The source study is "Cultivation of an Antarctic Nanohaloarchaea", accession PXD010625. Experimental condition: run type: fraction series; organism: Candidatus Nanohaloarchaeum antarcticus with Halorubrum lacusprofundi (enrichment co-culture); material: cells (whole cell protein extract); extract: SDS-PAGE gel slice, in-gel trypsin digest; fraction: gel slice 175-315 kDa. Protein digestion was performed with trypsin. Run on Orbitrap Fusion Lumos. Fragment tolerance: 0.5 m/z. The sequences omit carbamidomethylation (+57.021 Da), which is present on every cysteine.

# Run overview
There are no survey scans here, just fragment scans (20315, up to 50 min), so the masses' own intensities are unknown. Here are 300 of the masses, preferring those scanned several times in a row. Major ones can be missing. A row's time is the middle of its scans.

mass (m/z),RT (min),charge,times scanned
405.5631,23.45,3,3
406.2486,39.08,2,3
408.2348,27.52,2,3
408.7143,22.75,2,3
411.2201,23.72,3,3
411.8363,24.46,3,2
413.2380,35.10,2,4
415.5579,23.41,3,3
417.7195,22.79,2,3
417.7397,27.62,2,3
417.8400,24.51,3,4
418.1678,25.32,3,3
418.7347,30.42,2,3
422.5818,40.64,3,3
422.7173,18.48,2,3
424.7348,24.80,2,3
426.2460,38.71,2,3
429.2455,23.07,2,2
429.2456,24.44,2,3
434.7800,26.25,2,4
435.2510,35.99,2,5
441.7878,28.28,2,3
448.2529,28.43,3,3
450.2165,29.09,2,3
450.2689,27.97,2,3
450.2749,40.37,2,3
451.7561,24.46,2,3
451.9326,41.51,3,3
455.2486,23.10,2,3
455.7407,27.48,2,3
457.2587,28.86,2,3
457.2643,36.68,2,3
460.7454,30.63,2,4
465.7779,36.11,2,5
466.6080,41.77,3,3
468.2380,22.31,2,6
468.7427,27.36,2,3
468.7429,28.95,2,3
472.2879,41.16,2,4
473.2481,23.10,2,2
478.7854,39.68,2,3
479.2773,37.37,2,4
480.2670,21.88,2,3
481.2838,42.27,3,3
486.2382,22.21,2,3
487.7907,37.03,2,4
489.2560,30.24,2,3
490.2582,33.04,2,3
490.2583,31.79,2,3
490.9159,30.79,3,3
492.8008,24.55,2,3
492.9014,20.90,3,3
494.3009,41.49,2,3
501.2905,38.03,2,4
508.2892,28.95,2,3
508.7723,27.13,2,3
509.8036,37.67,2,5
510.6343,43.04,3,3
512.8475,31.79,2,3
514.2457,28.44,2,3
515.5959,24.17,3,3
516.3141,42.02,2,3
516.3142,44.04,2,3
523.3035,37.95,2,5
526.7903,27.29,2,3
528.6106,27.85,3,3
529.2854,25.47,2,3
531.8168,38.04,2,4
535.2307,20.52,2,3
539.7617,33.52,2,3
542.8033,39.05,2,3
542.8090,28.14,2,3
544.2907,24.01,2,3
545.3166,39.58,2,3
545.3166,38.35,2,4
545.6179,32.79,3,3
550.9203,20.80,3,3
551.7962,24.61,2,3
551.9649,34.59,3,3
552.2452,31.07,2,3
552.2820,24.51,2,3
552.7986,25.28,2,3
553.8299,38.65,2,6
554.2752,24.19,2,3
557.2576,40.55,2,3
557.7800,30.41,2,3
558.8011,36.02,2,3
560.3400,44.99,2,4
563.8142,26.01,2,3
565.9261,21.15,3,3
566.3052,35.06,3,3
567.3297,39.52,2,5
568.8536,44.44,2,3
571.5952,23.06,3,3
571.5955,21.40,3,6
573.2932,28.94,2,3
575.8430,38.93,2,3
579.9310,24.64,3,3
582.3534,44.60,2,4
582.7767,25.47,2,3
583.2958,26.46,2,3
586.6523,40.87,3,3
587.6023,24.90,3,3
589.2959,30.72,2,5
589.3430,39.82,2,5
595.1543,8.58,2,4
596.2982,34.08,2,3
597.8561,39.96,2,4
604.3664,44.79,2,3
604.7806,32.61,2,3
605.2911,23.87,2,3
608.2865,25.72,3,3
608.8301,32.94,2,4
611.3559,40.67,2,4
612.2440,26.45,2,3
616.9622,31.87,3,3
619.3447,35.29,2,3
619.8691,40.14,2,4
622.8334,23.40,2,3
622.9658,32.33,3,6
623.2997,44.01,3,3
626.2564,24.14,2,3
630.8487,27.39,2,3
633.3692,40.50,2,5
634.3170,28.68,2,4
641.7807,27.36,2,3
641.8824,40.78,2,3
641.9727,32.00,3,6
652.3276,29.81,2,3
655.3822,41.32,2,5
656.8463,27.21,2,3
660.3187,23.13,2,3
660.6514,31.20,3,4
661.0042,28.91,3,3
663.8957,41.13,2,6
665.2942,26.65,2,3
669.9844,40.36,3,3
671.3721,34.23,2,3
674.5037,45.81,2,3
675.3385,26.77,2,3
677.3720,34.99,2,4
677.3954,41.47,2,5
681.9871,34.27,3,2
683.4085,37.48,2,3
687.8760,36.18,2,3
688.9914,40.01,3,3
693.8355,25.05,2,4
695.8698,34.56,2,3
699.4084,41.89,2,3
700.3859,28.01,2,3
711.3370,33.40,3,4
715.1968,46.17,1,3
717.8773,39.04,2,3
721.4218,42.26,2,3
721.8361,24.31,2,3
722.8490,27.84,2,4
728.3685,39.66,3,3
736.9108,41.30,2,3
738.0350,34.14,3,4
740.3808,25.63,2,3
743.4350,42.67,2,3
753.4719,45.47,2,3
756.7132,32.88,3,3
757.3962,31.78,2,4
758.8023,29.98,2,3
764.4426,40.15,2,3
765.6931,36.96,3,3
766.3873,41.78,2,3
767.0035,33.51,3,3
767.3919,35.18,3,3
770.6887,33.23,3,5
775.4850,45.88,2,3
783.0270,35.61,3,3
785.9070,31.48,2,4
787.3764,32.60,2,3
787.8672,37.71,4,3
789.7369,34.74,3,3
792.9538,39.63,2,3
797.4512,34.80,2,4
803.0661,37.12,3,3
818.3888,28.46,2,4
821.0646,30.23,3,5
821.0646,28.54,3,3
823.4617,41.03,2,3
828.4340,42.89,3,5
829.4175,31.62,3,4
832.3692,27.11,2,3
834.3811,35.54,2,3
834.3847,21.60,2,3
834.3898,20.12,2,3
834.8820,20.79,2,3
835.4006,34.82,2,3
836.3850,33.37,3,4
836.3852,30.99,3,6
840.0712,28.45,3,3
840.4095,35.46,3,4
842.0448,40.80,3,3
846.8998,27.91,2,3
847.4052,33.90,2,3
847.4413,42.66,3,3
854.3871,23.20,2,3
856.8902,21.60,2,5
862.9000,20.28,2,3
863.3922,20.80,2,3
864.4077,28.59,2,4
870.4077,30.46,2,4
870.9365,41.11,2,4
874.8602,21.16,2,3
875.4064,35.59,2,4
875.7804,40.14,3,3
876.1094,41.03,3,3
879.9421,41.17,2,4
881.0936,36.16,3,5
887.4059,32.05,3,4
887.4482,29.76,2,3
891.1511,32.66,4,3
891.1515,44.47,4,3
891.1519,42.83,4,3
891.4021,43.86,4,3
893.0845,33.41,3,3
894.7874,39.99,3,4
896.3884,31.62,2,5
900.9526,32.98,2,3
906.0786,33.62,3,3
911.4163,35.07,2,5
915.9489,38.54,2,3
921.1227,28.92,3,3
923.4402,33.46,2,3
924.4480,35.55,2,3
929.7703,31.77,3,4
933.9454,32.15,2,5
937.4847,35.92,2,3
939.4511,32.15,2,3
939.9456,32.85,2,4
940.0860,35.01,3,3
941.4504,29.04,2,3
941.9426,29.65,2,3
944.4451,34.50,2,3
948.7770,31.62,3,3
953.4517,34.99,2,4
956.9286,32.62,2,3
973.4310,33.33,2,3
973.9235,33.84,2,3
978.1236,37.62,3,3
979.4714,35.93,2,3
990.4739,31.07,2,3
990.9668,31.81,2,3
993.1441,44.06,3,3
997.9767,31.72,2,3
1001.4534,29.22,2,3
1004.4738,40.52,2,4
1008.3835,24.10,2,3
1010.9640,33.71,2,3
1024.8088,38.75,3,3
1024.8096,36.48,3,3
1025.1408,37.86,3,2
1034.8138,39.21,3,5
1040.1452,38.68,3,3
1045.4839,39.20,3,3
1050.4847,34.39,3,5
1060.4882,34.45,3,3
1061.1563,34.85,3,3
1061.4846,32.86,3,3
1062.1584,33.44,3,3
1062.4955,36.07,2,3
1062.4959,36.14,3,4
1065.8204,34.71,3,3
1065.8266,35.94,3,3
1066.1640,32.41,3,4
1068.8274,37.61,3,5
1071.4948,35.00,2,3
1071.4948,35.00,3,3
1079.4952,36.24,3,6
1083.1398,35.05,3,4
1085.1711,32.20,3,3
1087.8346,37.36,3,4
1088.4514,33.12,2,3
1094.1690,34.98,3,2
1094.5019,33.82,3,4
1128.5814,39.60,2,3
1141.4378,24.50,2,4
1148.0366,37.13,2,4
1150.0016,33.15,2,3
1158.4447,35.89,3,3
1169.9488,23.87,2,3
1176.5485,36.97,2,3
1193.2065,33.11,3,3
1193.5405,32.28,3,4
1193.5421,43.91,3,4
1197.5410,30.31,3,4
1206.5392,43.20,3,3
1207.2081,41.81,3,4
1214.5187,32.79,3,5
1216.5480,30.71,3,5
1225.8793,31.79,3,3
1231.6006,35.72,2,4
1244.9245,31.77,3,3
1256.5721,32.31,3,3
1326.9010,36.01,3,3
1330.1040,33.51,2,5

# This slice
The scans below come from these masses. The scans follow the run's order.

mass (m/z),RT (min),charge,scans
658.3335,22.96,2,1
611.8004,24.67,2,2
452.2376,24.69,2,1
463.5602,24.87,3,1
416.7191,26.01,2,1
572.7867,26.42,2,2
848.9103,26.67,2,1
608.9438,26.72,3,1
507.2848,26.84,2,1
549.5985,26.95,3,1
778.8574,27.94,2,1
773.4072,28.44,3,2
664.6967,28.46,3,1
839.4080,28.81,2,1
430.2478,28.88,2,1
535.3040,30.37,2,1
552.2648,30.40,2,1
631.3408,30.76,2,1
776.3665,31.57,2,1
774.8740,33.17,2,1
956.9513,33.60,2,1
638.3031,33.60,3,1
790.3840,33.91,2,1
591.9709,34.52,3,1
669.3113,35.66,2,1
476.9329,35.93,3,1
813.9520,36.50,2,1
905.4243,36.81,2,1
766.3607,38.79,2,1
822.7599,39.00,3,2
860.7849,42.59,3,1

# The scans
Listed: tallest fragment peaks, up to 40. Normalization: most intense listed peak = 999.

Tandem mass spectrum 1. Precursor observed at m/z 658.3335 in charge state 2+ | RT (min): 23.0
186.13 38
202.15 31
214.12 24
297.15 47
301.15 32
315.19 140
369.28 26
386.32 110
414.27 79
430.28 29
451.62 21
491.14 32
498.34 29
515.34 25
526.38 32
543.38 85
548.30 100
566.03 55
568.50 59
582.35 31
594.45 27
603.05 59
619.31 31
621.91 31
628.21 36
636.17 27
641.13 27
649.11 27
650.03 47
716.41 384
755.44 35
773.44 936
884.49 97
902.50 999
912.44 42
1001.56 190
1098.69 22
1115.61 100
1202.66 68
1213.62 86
Proposed peptides:
- LSNVEGPAGTTNR - 0.99
Identified fragments:
b3-H2O+ 297.15
b3+ 315.19
a4+ 386.32
b4+ 414.27
a5+ 515.34
b5-NH3+ 526.38
b5+ 543.38
y5+ 548.30
b6-H2O+ 582.35
y6+ 619.31
y7+ 716.41
y8-H2O+ 755.44
y8+ 773.44
y9-H2O+ 884.49
y9+ 902.50
y10+ 1001.56
y11-NH3+ 1098.69
y11+ 1115.61
y12+ 1202.66

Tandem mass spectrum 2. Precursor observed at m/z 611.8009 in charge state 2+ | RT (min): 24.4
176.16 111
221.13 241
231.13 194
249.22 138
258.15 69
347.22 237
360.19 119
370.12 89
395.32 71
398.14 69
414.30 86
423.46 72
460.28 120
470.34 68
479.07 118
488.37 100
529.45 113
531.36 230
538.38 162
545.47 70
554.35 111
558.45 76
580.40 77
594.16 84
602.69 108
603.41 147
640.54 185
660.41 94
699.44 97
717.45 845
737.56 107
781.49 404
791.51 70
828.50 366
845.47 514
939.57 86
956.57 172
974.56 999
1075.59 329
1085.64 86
Proposed peptides:
- FTEQGEAIAEK - 0.99
Identified fragments:
a2+ 221.13
b2-H2O+ 231.13
b2+ 249.22
y2-H2O+ 258.15
y3+ 347.22
b3-H2O+ 360.19
y8-H2O++ 414.30
y8++ 423.46
y4+ 460.28
y10-H2O++ 529.45
y5+ 531.36
y10++ 538.38
b5-H2O+ 545.47
precursor-H2O++ 602.69
y6+ 660.41
y7-H2O+ 699.44
y7+ 717.45
y8-NH3+ 828.50
y8+ 845.47
y9-H2O+ 956.57
y9+ 974.56
y10+ 1075.59

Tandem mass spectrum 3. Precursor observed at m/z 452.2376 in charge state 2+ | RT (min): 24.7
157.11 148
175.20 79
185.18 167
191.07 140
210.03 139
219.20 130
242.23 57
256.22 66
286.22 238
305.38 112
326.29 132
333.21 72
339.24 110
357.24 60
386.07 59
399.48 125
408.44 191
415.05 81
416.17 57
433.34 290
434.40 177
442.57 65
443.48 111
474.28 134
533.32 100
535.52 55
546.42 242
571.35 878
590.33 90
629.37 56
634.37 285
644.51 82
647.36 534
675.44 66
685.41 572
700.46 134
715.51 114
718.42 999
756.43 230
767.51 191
Proposed peptides:
- FANPAVER - 0.85
- another sequence or form - 0.15
Identified fragments:
y1-H2O+ 157.11
y1+ 175.20
a2+ 191.07
b2+ 219.20
y2-H2O+ or y5++ 286.22
b3+ 333.21
precursor-H2O++ 443.48
y4+ 474.28
y5+ 571.35
y6+ 685.41
y7+ 756.43

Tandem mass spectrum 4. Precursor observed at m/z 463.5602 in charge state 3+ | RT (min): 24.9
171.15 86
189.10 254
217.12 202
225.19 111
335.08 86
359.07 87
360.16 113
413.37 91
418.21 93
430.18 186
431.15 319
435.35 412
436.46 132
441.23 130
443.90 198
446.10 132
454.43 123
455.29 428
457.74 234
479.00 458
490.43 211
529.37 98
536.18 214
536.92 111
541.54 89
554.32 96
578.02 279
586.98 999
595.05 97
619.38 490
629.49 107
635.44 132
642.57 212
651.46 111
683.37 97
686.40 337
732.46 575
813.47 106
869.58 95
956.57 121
Proposed peptides:
- SETDSHLETLTR - 0.99
Identified fragments:
a2+ 189.10
b2+ 217.12
y7++ 435.35
b8-H2O++ 441.23
precursor-H2O+++ 457.74
y8++ 479.00
y4+ 490.43
y9++ 536.18
y10-H2O++ 578.02
y10++ 586.98
y5+ 619.38
y11++ 651.46
y6+ 732.46
y7+ 869.58
y8+ 956.57

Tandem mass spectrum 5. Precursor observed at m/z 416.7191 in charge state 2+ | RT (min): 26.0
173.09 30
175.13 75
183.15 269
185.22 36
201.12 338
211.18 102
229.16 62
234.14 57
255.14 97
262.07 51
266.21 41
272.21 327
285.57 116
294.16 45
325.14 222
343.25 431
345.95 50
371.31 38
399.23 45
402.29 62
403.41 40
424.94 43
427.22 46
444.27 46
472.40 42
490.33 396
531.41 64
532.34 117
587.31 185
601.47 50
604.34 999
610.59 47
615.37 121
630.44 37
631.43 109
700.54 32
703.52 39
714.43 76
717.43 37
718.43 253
Proposed peptides:
- EVNFAPR - 0.99
Identified fragments:
y1+ 175.13
a2+ 201.12
b2-H2O+ 211.18
b2+ 229.16
y2-NH3+ 255.14
y2+ 272.21
b3-H2O+ 325.14
y3+ or b3+ 343.25
y4+ 490.33
y5-NH3+ 587.31
y5+ 604.34
y6+ 703.52

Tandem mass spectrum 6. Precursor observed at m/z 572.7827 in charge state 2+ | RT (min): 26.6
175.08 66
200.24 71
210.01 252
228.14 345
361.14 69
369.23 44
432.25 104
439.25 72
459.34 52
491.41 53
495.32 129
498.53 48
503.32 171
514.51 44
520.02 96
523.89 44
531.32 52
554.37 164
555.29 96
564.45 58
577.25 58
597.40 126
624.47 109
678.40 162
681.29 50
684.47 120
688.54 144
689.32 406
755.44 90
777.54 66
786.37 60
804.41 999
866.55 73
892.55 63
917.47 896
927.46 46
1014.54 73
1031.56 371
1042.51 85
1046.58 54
Proposed peptides:
- INIDDAAAADR - 0.99
Identified fragments:
y1+ 175.08
a2+ 200.24
b2-H2O+ 210.01
b2+ 228.14
y3+ 361.14
y4+ 432.25
b4-NH3+ 439.25
y9++ 459.34
y5+ 503.32
b5-NH3+ 554.37
b6-H2O+ 624.47
y7+ 689.32
y8-H2O+ 786.37
y8+ 804.41
y9+ 917.47
y10-NH3+ 1014.54
y10+ 1031.56

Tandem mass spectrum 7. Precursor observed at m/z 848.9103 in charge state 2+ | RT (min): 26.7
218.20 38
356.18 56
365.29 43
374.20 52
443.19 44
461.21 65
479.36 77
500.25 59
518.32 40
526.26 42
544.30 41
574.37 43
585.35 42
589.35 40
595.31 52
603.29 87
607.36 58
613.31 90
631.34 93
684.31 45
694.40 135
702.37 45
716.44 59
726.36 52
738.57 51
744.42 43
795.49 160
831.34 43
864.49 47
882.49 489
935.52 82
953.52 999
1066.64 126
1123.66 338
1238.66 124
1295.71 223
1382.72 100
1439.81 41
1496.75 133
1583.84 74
Proposed peptides:
- ISGGSGDGIASTSQNFAK - 0.99
Identified fragments:
y2+ 218.20
y3+ 365.29
a5+ 374.20
y4+ 479.36
b7+ 574.37
y5-H2O+ 589.35
a8+ 603.29
y5+ 607.36
b8-H2O+ 613.31
b8+ 631.34
y6+ 694.40
a9+ 716.44
b9-H2O+ 726.36
b9+ 744.42
y7+ 795.49
y8-H2O+ 864.49
y8+ 882.49
y9-H2O+ 935.52
y9+ 953.52
y10+ 1066.64
y11+ 1123.66
y12+ 1238.66
y13+ 1295.71
y14+ 1382.72
y15+ 1439.81
y16+ 1496.75
y17+ 1583.84

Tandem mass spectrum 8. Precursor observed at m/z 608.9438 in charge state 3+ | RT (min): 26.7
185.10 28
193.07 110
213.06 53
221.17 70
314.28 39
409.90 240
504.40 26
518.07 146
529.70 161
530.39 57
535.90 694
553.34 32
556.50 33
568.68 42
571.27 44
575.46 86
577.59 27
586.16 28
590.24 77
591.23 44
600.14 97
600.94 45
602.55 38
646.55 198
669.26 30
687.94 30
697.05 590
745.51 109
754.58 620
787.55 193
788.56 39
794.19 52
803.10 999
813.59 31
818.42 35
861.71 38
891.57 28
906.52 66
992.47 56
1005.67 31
Proposed peptides:
- GYPDTAADTDMRENLR - 0.90
Identified fragments:
a2+ 193.07
b2+ 221.17
y6++ 409.90
b10++ 504.40
y8++ 518.07
y14-H2O+++ 529.70
y14+++ 535.90
y9++ 575.46
y11++ 646.55
y12++ 697.05
y13-H2O++ 745.51
y13++ 754.58
y14++ 803.10
y6+ 818.42

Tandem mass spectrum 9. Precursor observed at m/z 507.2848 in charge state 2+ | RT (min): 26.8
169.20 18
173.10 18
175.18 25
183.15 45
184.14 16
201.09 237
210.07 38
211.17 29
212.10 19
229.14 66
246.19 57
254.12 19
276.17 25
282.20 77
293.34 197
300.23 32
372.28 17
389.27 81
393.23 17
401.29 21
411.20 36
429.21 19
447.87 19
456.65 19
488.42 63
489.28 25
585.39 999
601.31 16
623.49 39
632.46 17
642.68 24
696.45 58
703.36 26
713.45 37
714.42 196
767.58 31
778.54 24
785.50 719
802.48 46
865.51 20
Proposed peptides:
- EVAEPVLTR - 0.99
Identified fragments:
y1+ 175.18
a2+ 201.09
b2+ 229.14
y2+ 276.17
b3-H2O+ 282.20
y5++ 293.34
b3+ 300.23
y3+ 389.27
a4+ 401.29
b4-H2O+ 411.20
b4+ 429.21
y4+ 488.42
y4+ isotope 489.28
y5+ 585.39
y6-H2O+ 696.45
y6+ 714.42
y7-H2O+ 767.58
y7+ 785.50

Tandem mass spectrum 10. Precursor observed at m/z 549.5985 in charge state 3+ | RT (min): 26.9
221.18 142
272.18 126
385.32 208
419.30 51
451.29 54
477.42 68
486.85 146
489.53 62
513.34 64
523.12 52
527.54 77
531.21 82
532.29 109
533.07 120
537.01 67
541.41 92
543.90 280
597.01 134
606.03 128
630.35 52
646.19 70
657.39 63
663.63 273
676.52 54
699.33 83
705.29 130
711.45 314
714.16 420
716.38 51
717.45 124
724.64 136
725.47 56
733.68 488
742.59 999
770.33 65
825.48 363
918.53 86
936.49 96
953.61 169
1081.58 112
Proposed peptides:
- YGTDEQKNYYLPR - 0.99
Identified fragments:
b2+ 221.18
y2+ 272.18
y3+ 385.32
b4-H2O+ 419.30
y7++ 477.42
y8++ or b9-H2O++ 541.41
precursor-H2O+++ 543.90
y9-H2O++ 597.01
y9++ 606.03
y10++ 663.63
y5+ 711.45
y11++ 714.16
y12++ 742.59
y6+ 825.48
b8-H2O+ 918.53
b8+ 936.49
y7+ 953.61
y8+ 1081.58

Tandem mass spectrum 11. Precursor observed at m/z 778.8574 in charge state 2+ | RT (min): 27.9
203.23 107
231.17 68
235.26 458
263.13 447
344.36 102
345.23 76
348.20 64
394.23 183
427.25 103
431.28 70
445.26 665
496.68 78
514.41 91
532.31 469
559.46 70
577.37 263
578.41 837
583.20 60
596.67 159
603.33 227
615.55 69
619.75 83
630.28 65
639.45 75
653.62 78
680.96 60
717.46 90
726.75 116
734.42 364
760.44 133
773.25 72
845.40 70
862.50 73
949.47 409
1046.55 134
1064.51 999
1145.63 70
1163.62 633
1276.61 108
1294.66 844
Proposed peptides:
- YVMVDSQMASPNSK - 0.99
Identified fragments:
a2+ 235.26
b2+ 263.13
y3+ 348.20
b3+ 394.23
y4-H2O+ 427.25
y4+ 445.26
y5+ 532.31
y6+ 603.33
y7-NH3+ 717.46
y7+ 734.42
y8-NH3+ 845.40
y8+ 862.50
y9+ 949.47
y10-H2O+ 1046.55
y10+ 1064.51
y11-H2O+ 1145.63
y11+ 1163.62
y12-H2O+ 1276.61
y12+ 1294.66

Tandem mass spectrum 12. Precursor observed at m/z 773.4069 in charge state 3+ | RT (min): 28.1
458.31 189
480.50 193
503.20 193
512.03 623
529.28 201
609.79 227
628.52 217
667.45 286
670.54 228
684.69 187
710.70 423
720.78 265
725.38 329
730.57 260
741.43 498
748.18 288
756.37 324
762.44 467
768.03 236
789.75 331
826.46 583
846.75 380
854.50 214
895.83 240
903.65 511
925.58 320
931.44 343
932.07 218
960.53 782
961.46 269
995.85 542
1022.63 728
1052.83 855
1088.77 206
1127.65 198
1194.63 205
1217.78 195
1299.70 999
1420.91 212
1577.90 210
Proposed peptides: unassigned

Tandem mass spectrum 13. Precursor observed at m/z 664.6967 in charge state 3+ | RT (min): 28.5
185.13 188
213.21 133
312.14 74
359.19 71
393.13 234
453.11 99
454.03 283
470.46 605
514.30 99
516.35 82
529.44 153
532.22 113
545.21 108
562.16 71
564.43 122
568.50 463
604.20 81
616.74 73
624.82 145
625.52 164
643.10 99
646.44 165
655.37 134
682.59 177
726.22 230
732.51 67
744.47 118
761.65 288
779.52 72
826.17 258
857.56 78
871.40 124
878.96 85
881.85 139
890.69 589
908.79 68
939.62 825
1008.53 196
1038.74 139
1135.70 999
Proposed peptides:
- IVEEASDIPVPANKPVTGR - 0.99
Identified fragments:
b2+ 213.21
y9++ 470.46
y5+ 529.44
y11++ 568.50
y12++ 624.82
y13++ 682.59
y14++ 726.22
b14++ 732.51
b7+ 744.47
y15++ 761.65
y16++ 826.17
b8+ 857.56
y17++ 890.69
y9+ 939.62
y10+ 1038.74
y11+ 1135.70

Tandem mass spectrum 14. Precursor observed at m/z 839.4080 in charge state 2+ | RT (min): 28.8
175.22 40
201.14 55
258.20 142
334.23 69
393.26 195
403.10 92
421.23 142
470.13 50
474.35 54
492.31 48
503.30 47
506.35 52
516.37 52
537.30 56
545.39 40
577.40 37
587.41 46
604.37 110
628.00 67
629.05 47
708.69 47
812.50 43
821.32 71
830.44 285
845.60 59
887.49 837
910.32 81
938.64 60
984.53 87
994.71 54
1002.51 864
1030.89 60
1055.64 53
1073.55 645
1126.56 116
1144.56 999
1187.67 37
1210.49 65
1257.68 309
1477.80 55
Proposed peptides:
- SLGYIAAN(deam)GPETAQER - 0.99
Identified fragments:
y1+ 175.22
b2+ 201.14
b3+ 258.20
a4+ 393.26
b4-H2O+ 403.10
b4+ 421.23
y4+ 503.30
a5+ 506.35
b5-H2O+ 516.37
y10++ 537.30
a6+ 577.40
y5+ 604.37
y7-H2O+ 812.50
y8+ 887.49
y9-H2O+ 984.53
y9+ 1002.51
y10-H2O+ 1055.64
y10+ 1073.55
y11-H2O+ 1126.56
y11+ 1144.56
y12+ 1257.68
y14+ 1477.80

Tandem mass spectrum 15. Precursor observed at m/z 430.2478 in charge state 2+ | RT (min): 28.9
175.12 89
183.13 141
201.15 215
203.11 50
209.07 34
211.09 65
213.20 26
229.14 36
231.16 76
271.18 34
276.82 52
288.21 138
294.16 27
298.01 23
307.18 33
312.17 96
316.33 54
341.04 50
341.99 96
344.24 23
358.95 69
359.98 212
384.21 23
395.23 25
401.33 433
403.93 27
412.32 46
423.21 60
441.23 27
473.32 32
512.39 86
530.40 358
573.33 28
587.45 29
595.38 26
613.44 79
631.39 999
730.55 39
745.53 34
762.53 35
Proposed peptides:
- EVTELLR - 0.99
Identified fragments:
y1+ 175.12
a2+ 201.15
b2-H2O+ 211.09
b2+ 229.14
y2-NH3+ 271.18
y2+ 288.21
b3-H2O+ 312.17
y5++ 316.33
y3-NH3+ 384.21
y3+ 401.33
b4-H2O+ 441.23
y4-H2O+ 512.39
y4+ 530.40
y5-H2O+ 613.44
y5+ 631.39
y6+ 730.55

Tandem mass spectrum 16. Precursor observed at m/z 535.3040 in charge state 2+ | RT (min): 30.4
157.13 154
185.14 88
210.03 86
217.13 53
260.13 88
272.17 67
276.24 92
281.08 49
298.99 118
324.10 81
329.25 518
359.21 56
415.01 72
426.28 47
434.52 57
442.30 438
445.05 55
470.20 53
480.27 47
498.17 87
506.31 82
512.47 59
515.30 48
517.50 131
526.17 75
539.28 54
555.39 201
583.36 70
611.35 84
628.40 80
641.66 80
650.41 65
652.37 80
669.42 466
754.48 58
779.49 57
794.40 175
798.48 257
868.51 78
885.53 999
Proposed peptides:
- ALSENLLPGR - 0.99
Identified fragments:
a2+ or y1-H2O+ 157.13
b2+ 185.14
b3+ 272.17
y3+ 329.25
y4+ 442.30
b5-NH3+ 498.17
b5+ 515.30
y5+ 555.39
b6-NH3+ 611.35
b6+ 628.40
y6-NH3+ 652.37
y6+ 669.42
y7+ 798.48
y8-NH3+ 868.51
y8+ 885.53

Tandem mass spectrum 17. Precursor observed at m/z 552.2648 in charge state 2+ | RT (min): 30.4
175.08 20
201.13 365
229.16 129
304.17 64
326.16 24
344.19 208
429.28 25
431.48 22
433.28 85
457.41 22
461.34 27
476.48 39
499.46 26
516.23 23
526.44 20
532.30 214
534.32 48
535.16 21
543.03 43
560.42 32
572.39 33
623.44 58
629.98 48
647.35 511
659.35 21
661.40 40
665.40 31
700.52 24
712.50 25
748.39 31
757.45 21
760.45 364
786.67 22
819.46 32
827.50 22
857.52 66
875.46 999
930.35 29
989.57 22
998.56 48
Proposed peptides:
- DLDLDVEER - 0.99
Identified fragments:
y1+ 175.08
a2+ 201.13
b2+ 229.16
y2+ 304.17
b3-H2O+ 326.16
b3+ 344.19
y3+ 433.28
b4+ 457.41
y4+ 532.30
b5+ 572.39
y5+ 647.35
y6+ 760.45
y7-H2O+ 857.52
y7+ 875.46

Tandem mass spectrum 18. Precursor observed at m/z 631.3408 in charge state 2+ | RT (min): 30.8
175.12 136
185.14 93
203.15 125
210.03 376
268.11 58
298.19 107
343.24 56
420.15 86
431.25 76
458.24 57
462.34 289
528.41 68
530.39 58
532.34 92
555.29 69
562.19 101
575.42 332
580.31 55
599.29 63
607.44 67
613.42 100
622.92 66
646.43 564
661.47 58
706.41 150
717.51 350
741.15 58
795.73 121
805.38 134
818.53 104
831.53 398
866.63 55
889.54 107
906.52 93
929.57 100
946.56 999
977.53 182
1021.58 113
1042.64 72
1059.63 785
Proposed peptides:
- TTLDNAALSLSR - 0.99
Identified fragments:
a2+ or y1+ 175.12
b2-H2O+ 185.14
b2+ 203.15
b3-H2O+ 298.19
b4+ 431.25
y4+ 462.34
b5-NH3+ 528.41
y10++ 530.39
y5+ 575.42
b6-NH3+ 599.29
y6+ 646.43
y7+ 717.51
y8+ 831.53
y9-NH3+ 929.57
y9+ 946.56
y10-NH3+ 1042.64
y10+ 1059.63

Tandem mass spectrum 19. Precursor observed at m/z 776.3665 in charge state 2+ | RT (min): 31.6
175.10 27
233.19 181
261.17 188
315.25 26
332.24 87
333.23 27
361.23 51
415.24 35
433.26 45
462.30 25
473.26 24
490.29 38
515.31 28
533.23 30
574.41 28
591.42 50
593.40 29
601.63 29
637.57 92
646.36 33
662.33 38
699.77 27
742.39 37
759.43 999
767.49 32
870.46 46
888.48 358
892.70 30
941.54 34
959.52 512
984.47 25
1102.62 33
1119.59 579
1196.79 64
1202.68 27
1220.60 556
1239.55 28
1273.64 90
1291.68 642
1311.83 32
Proposed peptides:
- FLATCAEPATWER - 0.99
Identified fragments:
y1+ 175.10
a2+ 233.19
b2+ 261.17
b3-NH3+ 315.25
b3+ 332.24
b4-H2O+ 415.24
b4+ 433.26
y3-NH3+ 473.26
y3+ 490.29
y4-NH3+ 574.41
y4+ 591.42
b5+ 593.40
y11-H2O++ 637.57
y5+ 662.33
y6-NH3+ 742.39
y6+ 759.43
precursor-H2O++ 767.49
y7-H2O+ 870.46
y7+ 888.48
y8-H2O+ 941.54
y8+ 959.52
y9-NH3+ 1102.62
y9+ 1119.59
y10-H2O+ 1202.68
y10+ 1220.60
y11-H2O+ 1273.64
y11+ 1291.68

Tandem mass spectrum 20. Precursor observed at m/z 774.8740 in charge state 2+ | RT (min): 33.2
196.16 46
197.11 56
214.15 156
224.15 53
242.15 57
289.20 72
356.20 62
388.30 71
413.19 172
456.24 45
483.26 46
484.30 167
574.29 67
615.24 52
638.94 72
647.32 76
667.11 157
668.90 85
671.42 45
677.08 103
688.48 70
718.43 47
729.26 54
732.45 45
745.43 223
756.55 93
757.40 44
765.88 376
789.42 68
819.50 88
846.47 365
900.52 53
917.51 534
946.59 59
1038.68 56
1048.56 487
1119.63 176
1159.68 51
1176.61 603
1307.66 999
Proposed peptides:
- QIMGAMATGNWVGGR - 0.99
Identified fragments:
y2-H2O+ or a2+ 214.15
b2-H2O+ 224.15
b2+ 242.15
y3+ 289.20
b3-NH3+ 356.20
y4+ 388.30
b4-NH3+ 413.19
b5-H2O+ 483.26
b5-NH3+ 484.30
y5+ 574.29
b6-NH3+ 615.24
y6-NH3+ 671.42
y6+ 688.48
y7+ 745.43
precursor-H2O++ 765.88
y8+ 846.47
y9-NH3+ 900.52
y9+ 917.51
y10+ 1048.56
y11+ 1119.63
y12-NH3+ 1159.68
y12+ 1176.61
y13+ 1307.66

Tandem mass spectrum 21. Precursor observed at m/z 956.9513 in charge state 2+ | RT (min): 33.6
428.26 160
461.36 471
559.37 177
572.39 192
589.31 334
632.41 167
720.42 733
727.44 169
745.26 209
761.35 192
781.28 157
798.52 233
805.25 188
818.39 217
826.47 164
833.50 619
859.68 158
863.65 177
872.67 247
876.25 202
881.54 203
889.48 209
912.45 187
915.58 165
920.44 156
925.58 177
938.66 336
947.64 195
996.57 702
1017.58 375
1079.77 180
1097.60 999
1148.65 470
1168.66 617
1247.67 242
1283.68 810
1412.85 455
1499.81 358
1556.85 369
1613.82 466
Proposed peptides:
- ADLGGSEDATYLMQSVQK - 0.99
Identified fragments:
y4+ 461.36
y5-NH3+ 572.39
y5+ 589.31
y6+ 720.42
b8-H2O+ 727.44
b8+ 745.26
y15-H2O++ or b9-H2O+ 798.52
y7+ 833.50
a10+ 889.48
y17-H2O++ 912.45
y8+ 996.57
y9+ 1097.60
y10+ 1168.66
y11+ 1283.68
y12+ 1412.85
y13+ 1499.81
y14+ 1556.85
y15+ 1613.82

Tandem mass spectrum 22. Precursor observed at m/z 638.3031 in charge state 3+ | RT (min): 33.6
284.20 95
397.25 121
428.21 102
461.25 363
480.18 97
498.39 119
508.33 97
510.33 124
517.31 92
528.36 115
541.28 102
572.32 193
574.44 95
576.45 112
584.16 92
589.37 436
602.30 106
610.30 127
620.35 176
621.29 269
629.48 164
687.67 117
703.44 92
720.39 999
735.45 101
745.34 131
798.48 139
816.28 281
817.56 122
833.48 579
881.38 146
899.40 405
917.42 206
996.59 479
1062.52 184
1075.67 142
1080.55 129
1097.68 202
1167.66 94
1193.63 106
Same neutral mass as scan 21, at another charge and at about the same time. Recurring here: scan 21's b8+, y4+, y5+, y6+, y7+, y8+ and y9+.
Proposed peptides:
- ADLGGSEDATYLMQSVQK - 0.90
Identified fragments:
y4+ 461.25
y5-NH3+ 572.32
y5+ 589.37
a7+ 602.30
y6-NH3+ 703.44
y6+ 720.39
b8+ 745.34
b9+ 816.28
y7+ 833.48
b10-H2O+ 899.40
b10+ 917.42
y8+ 996.59
b11-H2O+ 1062.52
b11+ or y9-NH3+ 1080.55
y9+ 1097.68
b12+ 1193.63

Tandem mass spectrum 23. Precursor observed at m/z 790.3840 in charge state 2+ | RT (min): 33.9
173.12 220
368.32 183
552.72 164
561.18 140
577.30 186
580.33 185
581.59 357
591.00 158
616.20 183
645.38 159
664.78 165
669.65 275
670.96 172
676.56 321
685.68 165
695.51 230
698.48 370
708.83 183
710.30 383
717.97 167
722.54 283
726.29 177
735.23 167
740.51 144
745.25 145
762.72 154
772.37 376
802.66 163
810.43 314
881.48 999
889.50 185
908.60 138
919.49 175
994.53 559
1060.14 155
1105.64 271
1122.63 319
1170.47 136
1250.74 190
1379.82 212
Proposed peptides:
- SIEQQLADDYIER - 0.99
Identified fragments:
a2+ 173.12
y4+ 580.33
y5+ 695.51
y6+ 810.43
y7+ 881.48
y8+ 994.53
y9-NH3+ 1105.64
y9+ 1122.63
y10+ 1250.74
y11+ 1379.82

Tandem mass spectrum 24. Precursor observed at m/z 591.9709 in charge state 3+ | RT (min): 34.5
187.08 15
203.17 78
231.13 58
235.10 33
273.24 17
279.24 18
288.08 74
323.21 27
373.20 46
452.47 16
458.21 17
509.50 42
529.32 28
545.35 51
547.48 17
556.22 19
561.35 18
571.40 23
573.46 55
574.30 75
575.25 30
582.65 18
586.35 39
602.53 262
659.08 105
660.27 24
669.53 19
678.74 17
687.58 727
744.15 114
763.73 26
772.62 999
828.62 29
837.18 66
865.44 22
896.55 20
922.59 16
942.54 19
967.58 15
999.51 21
Proposed peptides:
- TEGIGIGEIEDDLRTR - 0.99
Identified fragments:
a2+ 203.17
b2+ 231.13
b3+ 288.08
a4+ 373.20
b5+ 458.21
y4+ 545.35
b6+ 571.40
y10++ 602.53
y11++ 659.08
y12++ 687.58
y13++ 744.15
y14++ 772.62
y15++ 837.18
b10+ 999.51

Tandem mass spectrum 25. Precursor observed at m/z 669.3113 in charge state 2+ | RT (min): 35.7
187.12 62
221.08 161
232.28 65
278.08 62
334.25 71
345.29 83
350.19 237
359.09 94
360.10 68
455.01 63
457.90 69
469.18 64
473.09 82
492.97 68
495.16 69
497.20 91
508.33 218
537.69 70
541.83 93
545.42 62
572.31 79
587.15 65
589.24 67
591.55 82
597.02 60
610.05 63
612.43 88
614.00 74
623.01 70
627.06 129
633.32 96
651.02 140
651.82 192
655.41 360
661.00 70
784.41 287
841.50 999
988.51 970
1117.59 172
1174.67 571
Proposed peptides:
- YGEFGEFYIGR - 0.99
Identified fragments:
b2+ 221.08
y2+ 232.28
y3+ 345.29
b3+ 350.19
a4+ 469.18
b4+ 497.20
y4+ 508.33
y5+ 655.41
y6+ 784.41
y7+ 841.50
y8+ 988.51
y9+ 1117.59
y10+ 1174.67

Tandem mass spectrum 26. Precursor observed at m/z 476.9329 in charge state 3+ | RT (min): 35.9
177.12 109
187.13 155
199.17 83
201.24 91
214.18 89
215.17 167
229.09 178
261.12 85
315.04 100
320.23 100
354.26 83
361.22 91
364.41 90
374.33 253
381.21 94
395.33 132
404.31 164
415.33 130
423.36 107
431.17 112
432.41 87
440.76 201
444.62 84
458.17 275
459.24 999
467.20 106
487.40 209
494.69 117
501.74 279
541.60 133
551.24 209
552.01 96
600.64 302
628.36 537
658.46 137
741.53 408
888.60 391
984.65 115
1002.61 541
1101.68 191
Proposed peptides:
- IDVVNFISHGISK - 0.99
Identified fragments:
a2+ 201.24
b2+ 229.09
y6++ 315.04
y4+ 404.31
y9++ 501.74
y11++ 600.64
y6+ 628.36
y12++ 658.46
y7+ 741.53
y8+ or b8+ 888.60
y9-H2O+ 984.65
y9+ 1002.61
y10+ 1101.68

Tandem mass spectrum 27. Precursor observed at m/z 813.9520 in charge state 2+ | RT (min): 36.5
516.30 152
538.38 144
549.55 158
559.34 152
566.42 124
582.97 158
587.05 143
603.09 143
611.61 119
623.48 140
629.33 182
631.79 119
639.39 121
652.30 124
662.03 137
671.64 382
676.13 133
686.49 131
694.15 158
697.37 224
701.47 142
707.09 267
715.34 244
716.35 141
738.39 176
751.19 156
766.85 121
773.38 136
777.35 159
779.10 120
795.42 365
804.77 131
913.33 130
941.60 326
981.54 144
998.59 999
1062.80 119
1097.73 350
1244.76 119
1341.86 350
Proposed peptides:
- LTAPFVGPQSILNNR - 0.99
Identified fragments:
y4+ 516.30
y10++ 549.55
y5+ or b6+ 629.33
y12++ 671.64
b7+ 686.49
y13++ 707.09
y8+ 941.60
b10-NH3+ or y9-NH3+ 981.54
y9+ 998.59
y10+ 1097.73
y11+ 1244.76
y12+ 1341.86

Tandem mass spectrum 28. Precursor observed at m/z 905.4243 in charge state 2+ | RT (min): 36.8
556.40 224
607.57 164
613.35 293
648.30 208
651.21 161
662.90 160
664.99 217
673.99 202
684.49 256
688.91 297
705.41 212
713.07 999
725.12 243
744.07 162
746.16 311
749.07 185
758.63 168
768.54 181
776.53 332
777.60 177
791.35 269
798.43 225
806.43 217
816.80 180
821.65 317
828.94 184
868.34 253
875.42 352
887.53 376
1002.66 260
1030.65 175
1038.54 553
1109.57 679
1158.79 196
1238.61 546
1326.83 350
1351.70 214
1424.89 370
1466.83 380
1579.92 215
Proposed peptides:
- TEIDLEAYEEELEAR - 0.99
Identified fragments:
y12-H2O++ 725.12
y7+ 875.42
y8+ 1038.54
y9+ 1109.57
y10+ 1238.61
y11+ 1351.70
y12+ 1466.83
y13+ 1579.92

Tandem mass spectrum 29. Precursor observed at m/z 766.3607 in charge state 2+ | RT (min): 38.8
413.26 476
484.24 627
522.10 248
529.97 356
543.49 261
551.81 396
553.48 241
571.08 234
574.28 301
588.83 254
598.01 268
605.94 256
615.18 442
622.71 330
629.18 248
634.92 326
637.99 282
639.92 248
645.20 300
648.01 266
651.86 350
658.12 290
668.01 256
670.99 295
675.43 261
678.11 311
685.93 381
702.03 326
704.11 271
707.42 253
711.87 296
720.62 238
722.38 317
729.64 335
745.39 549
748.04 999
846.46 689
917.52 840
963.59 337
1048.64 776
Compared with scan 20, the neutral mass is about 17.03 Da lighter. Shared peaks include scan 20's y5+, y7+, y8+, y9+ and y10+.
Proposed peptides:
- (pyro)-QIMGAMATGNWVGGR - 0.99
Identified fragments:
b4+ 413.26
b5+ 484.24
y5+ 574.28
y12++ 588.83
b6+ 615.18
y7+ 745.39
y8+ 846.46
y9+ 917.52
y10+ 1048.64

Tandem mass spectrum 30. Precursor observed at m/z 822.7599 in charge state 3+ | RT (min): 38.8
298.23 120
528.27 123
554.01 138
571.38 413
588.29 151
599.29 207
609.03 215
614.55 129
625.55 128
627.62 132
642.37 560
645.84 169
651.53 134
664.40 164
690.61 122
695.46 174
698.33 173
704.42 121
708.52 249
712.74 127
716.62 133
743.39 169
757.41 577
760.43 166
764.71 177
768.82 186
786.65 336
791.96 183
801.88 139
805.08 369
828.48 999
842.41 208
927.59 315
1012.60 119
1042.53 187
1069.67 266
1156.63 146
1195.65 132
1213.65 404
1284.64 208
Proposed peptides:
- LLAVMANEVAGLAGNDVADAPAIDR - 0.99
Identified fragments:
b3+ 298.23
b5+ 528.27
y5+ 571.38
b6+ 599.29
b13++ 627.62
y6+ 642.37
b7-H2O+ 695.46
y7+ 757.41
y8+ 828.48
b8+ 842.41
y9+ 927.59
b10+ 1012.60
y10+ 1042.53
b11+ 1069.67
y11+ 1156.63
y12+ 1213.65
y13+ 1284.64

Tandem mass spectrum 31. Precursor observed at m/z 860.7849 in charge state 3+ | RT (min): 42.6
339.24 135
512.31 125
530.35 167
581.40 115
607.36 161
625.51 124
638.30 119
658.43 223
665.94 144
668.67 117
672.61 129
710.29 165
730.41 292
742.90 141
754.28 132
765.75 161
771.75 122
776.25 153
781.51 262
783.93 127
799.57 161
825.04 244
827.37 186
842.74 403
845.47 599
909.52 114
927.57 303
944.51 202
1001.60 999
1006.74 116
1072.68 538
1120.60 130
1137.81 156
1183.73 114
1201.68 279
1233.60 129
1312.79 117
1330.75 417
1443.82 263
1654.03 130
Proposed peptides:
- ELGETIGVQPIIEEAGVDAELLER - 0.90
Identified fragments:
b5-H2O+ or y4-H2O+ 512.31
b5+ or y4+ 530.35
y12++ 665.94
y6+ 730.41
b8-H2O+ or b15-H2O++ 781.51
b8+ 799.57
y7+ 845.47
b9-H2O+ 909.52
b9+ 927.57
y8+ 944.51
y9+ 1001.60
y10+ 1072.68
b11-NH3+ 1120.60
b11+ 1137.81
y11-H2O+ 1183.73
y11+ 1201.68
y12+ 1330.75
y13+ 1443.82
y15+ 1654.03

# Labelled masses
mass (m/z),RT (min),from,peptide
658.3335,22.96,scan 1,LSNVEGPAGTTNR
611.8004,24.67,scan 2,FTEQGEAIAEK
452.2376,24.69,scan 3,FANPAVER
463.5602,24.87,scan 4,SETDSHLETLTR
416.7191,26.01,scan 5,EVNFAPR
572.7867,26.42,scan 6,INIDDAAAADR
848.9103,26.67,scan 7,ISGGSGDGIASTSQNFAK
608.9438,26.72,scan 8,GYPDTAADTDMRENLR
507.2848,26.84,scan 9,EVAEPVLTR
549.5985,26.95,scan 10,YGTDEQKNYYLPR
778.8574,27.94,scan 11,YVMVDSQMASPNSK
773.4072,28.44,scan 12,unknown
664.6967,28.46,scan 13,IVEEASDIPVPANKPVTGR
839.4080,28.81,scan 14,SLGYIAAN(deam)GPETAQER
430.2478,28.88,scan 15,EVTELLR
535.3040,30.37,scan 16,ALSENLLPGR
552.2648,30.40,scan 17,DLDLDVEER
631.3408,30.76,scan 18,TTLDNAALSLSR
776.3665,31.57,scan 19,FLATCAEPATWER
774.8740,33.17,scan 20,QIMGAMATGNWVGGR
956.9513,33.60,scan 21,ADLGGSEDATYLMQSVQK
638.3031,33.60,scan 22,ADLGGSEDATYLMQSVQK
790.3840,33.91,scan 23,SIEQQLADDYIER
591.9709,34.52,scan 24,TEGIGIGEIEDDLRTR
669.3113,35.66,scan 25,YGEFGEFYIGR
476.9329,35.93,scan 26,IDVVNFISHGISK
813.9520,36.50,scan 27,LTAPFVGPQSILNNR
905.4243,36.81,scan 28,TEIDLEAYEEELEAR
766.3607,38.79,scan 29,(pyro)-QIMGAMATGNWVGGR
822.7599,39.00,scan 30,LLAVMANEVAGLAGNDVADAPAIDR
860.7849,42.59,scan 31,ELGETIGVQPIIEEAGVDAELLER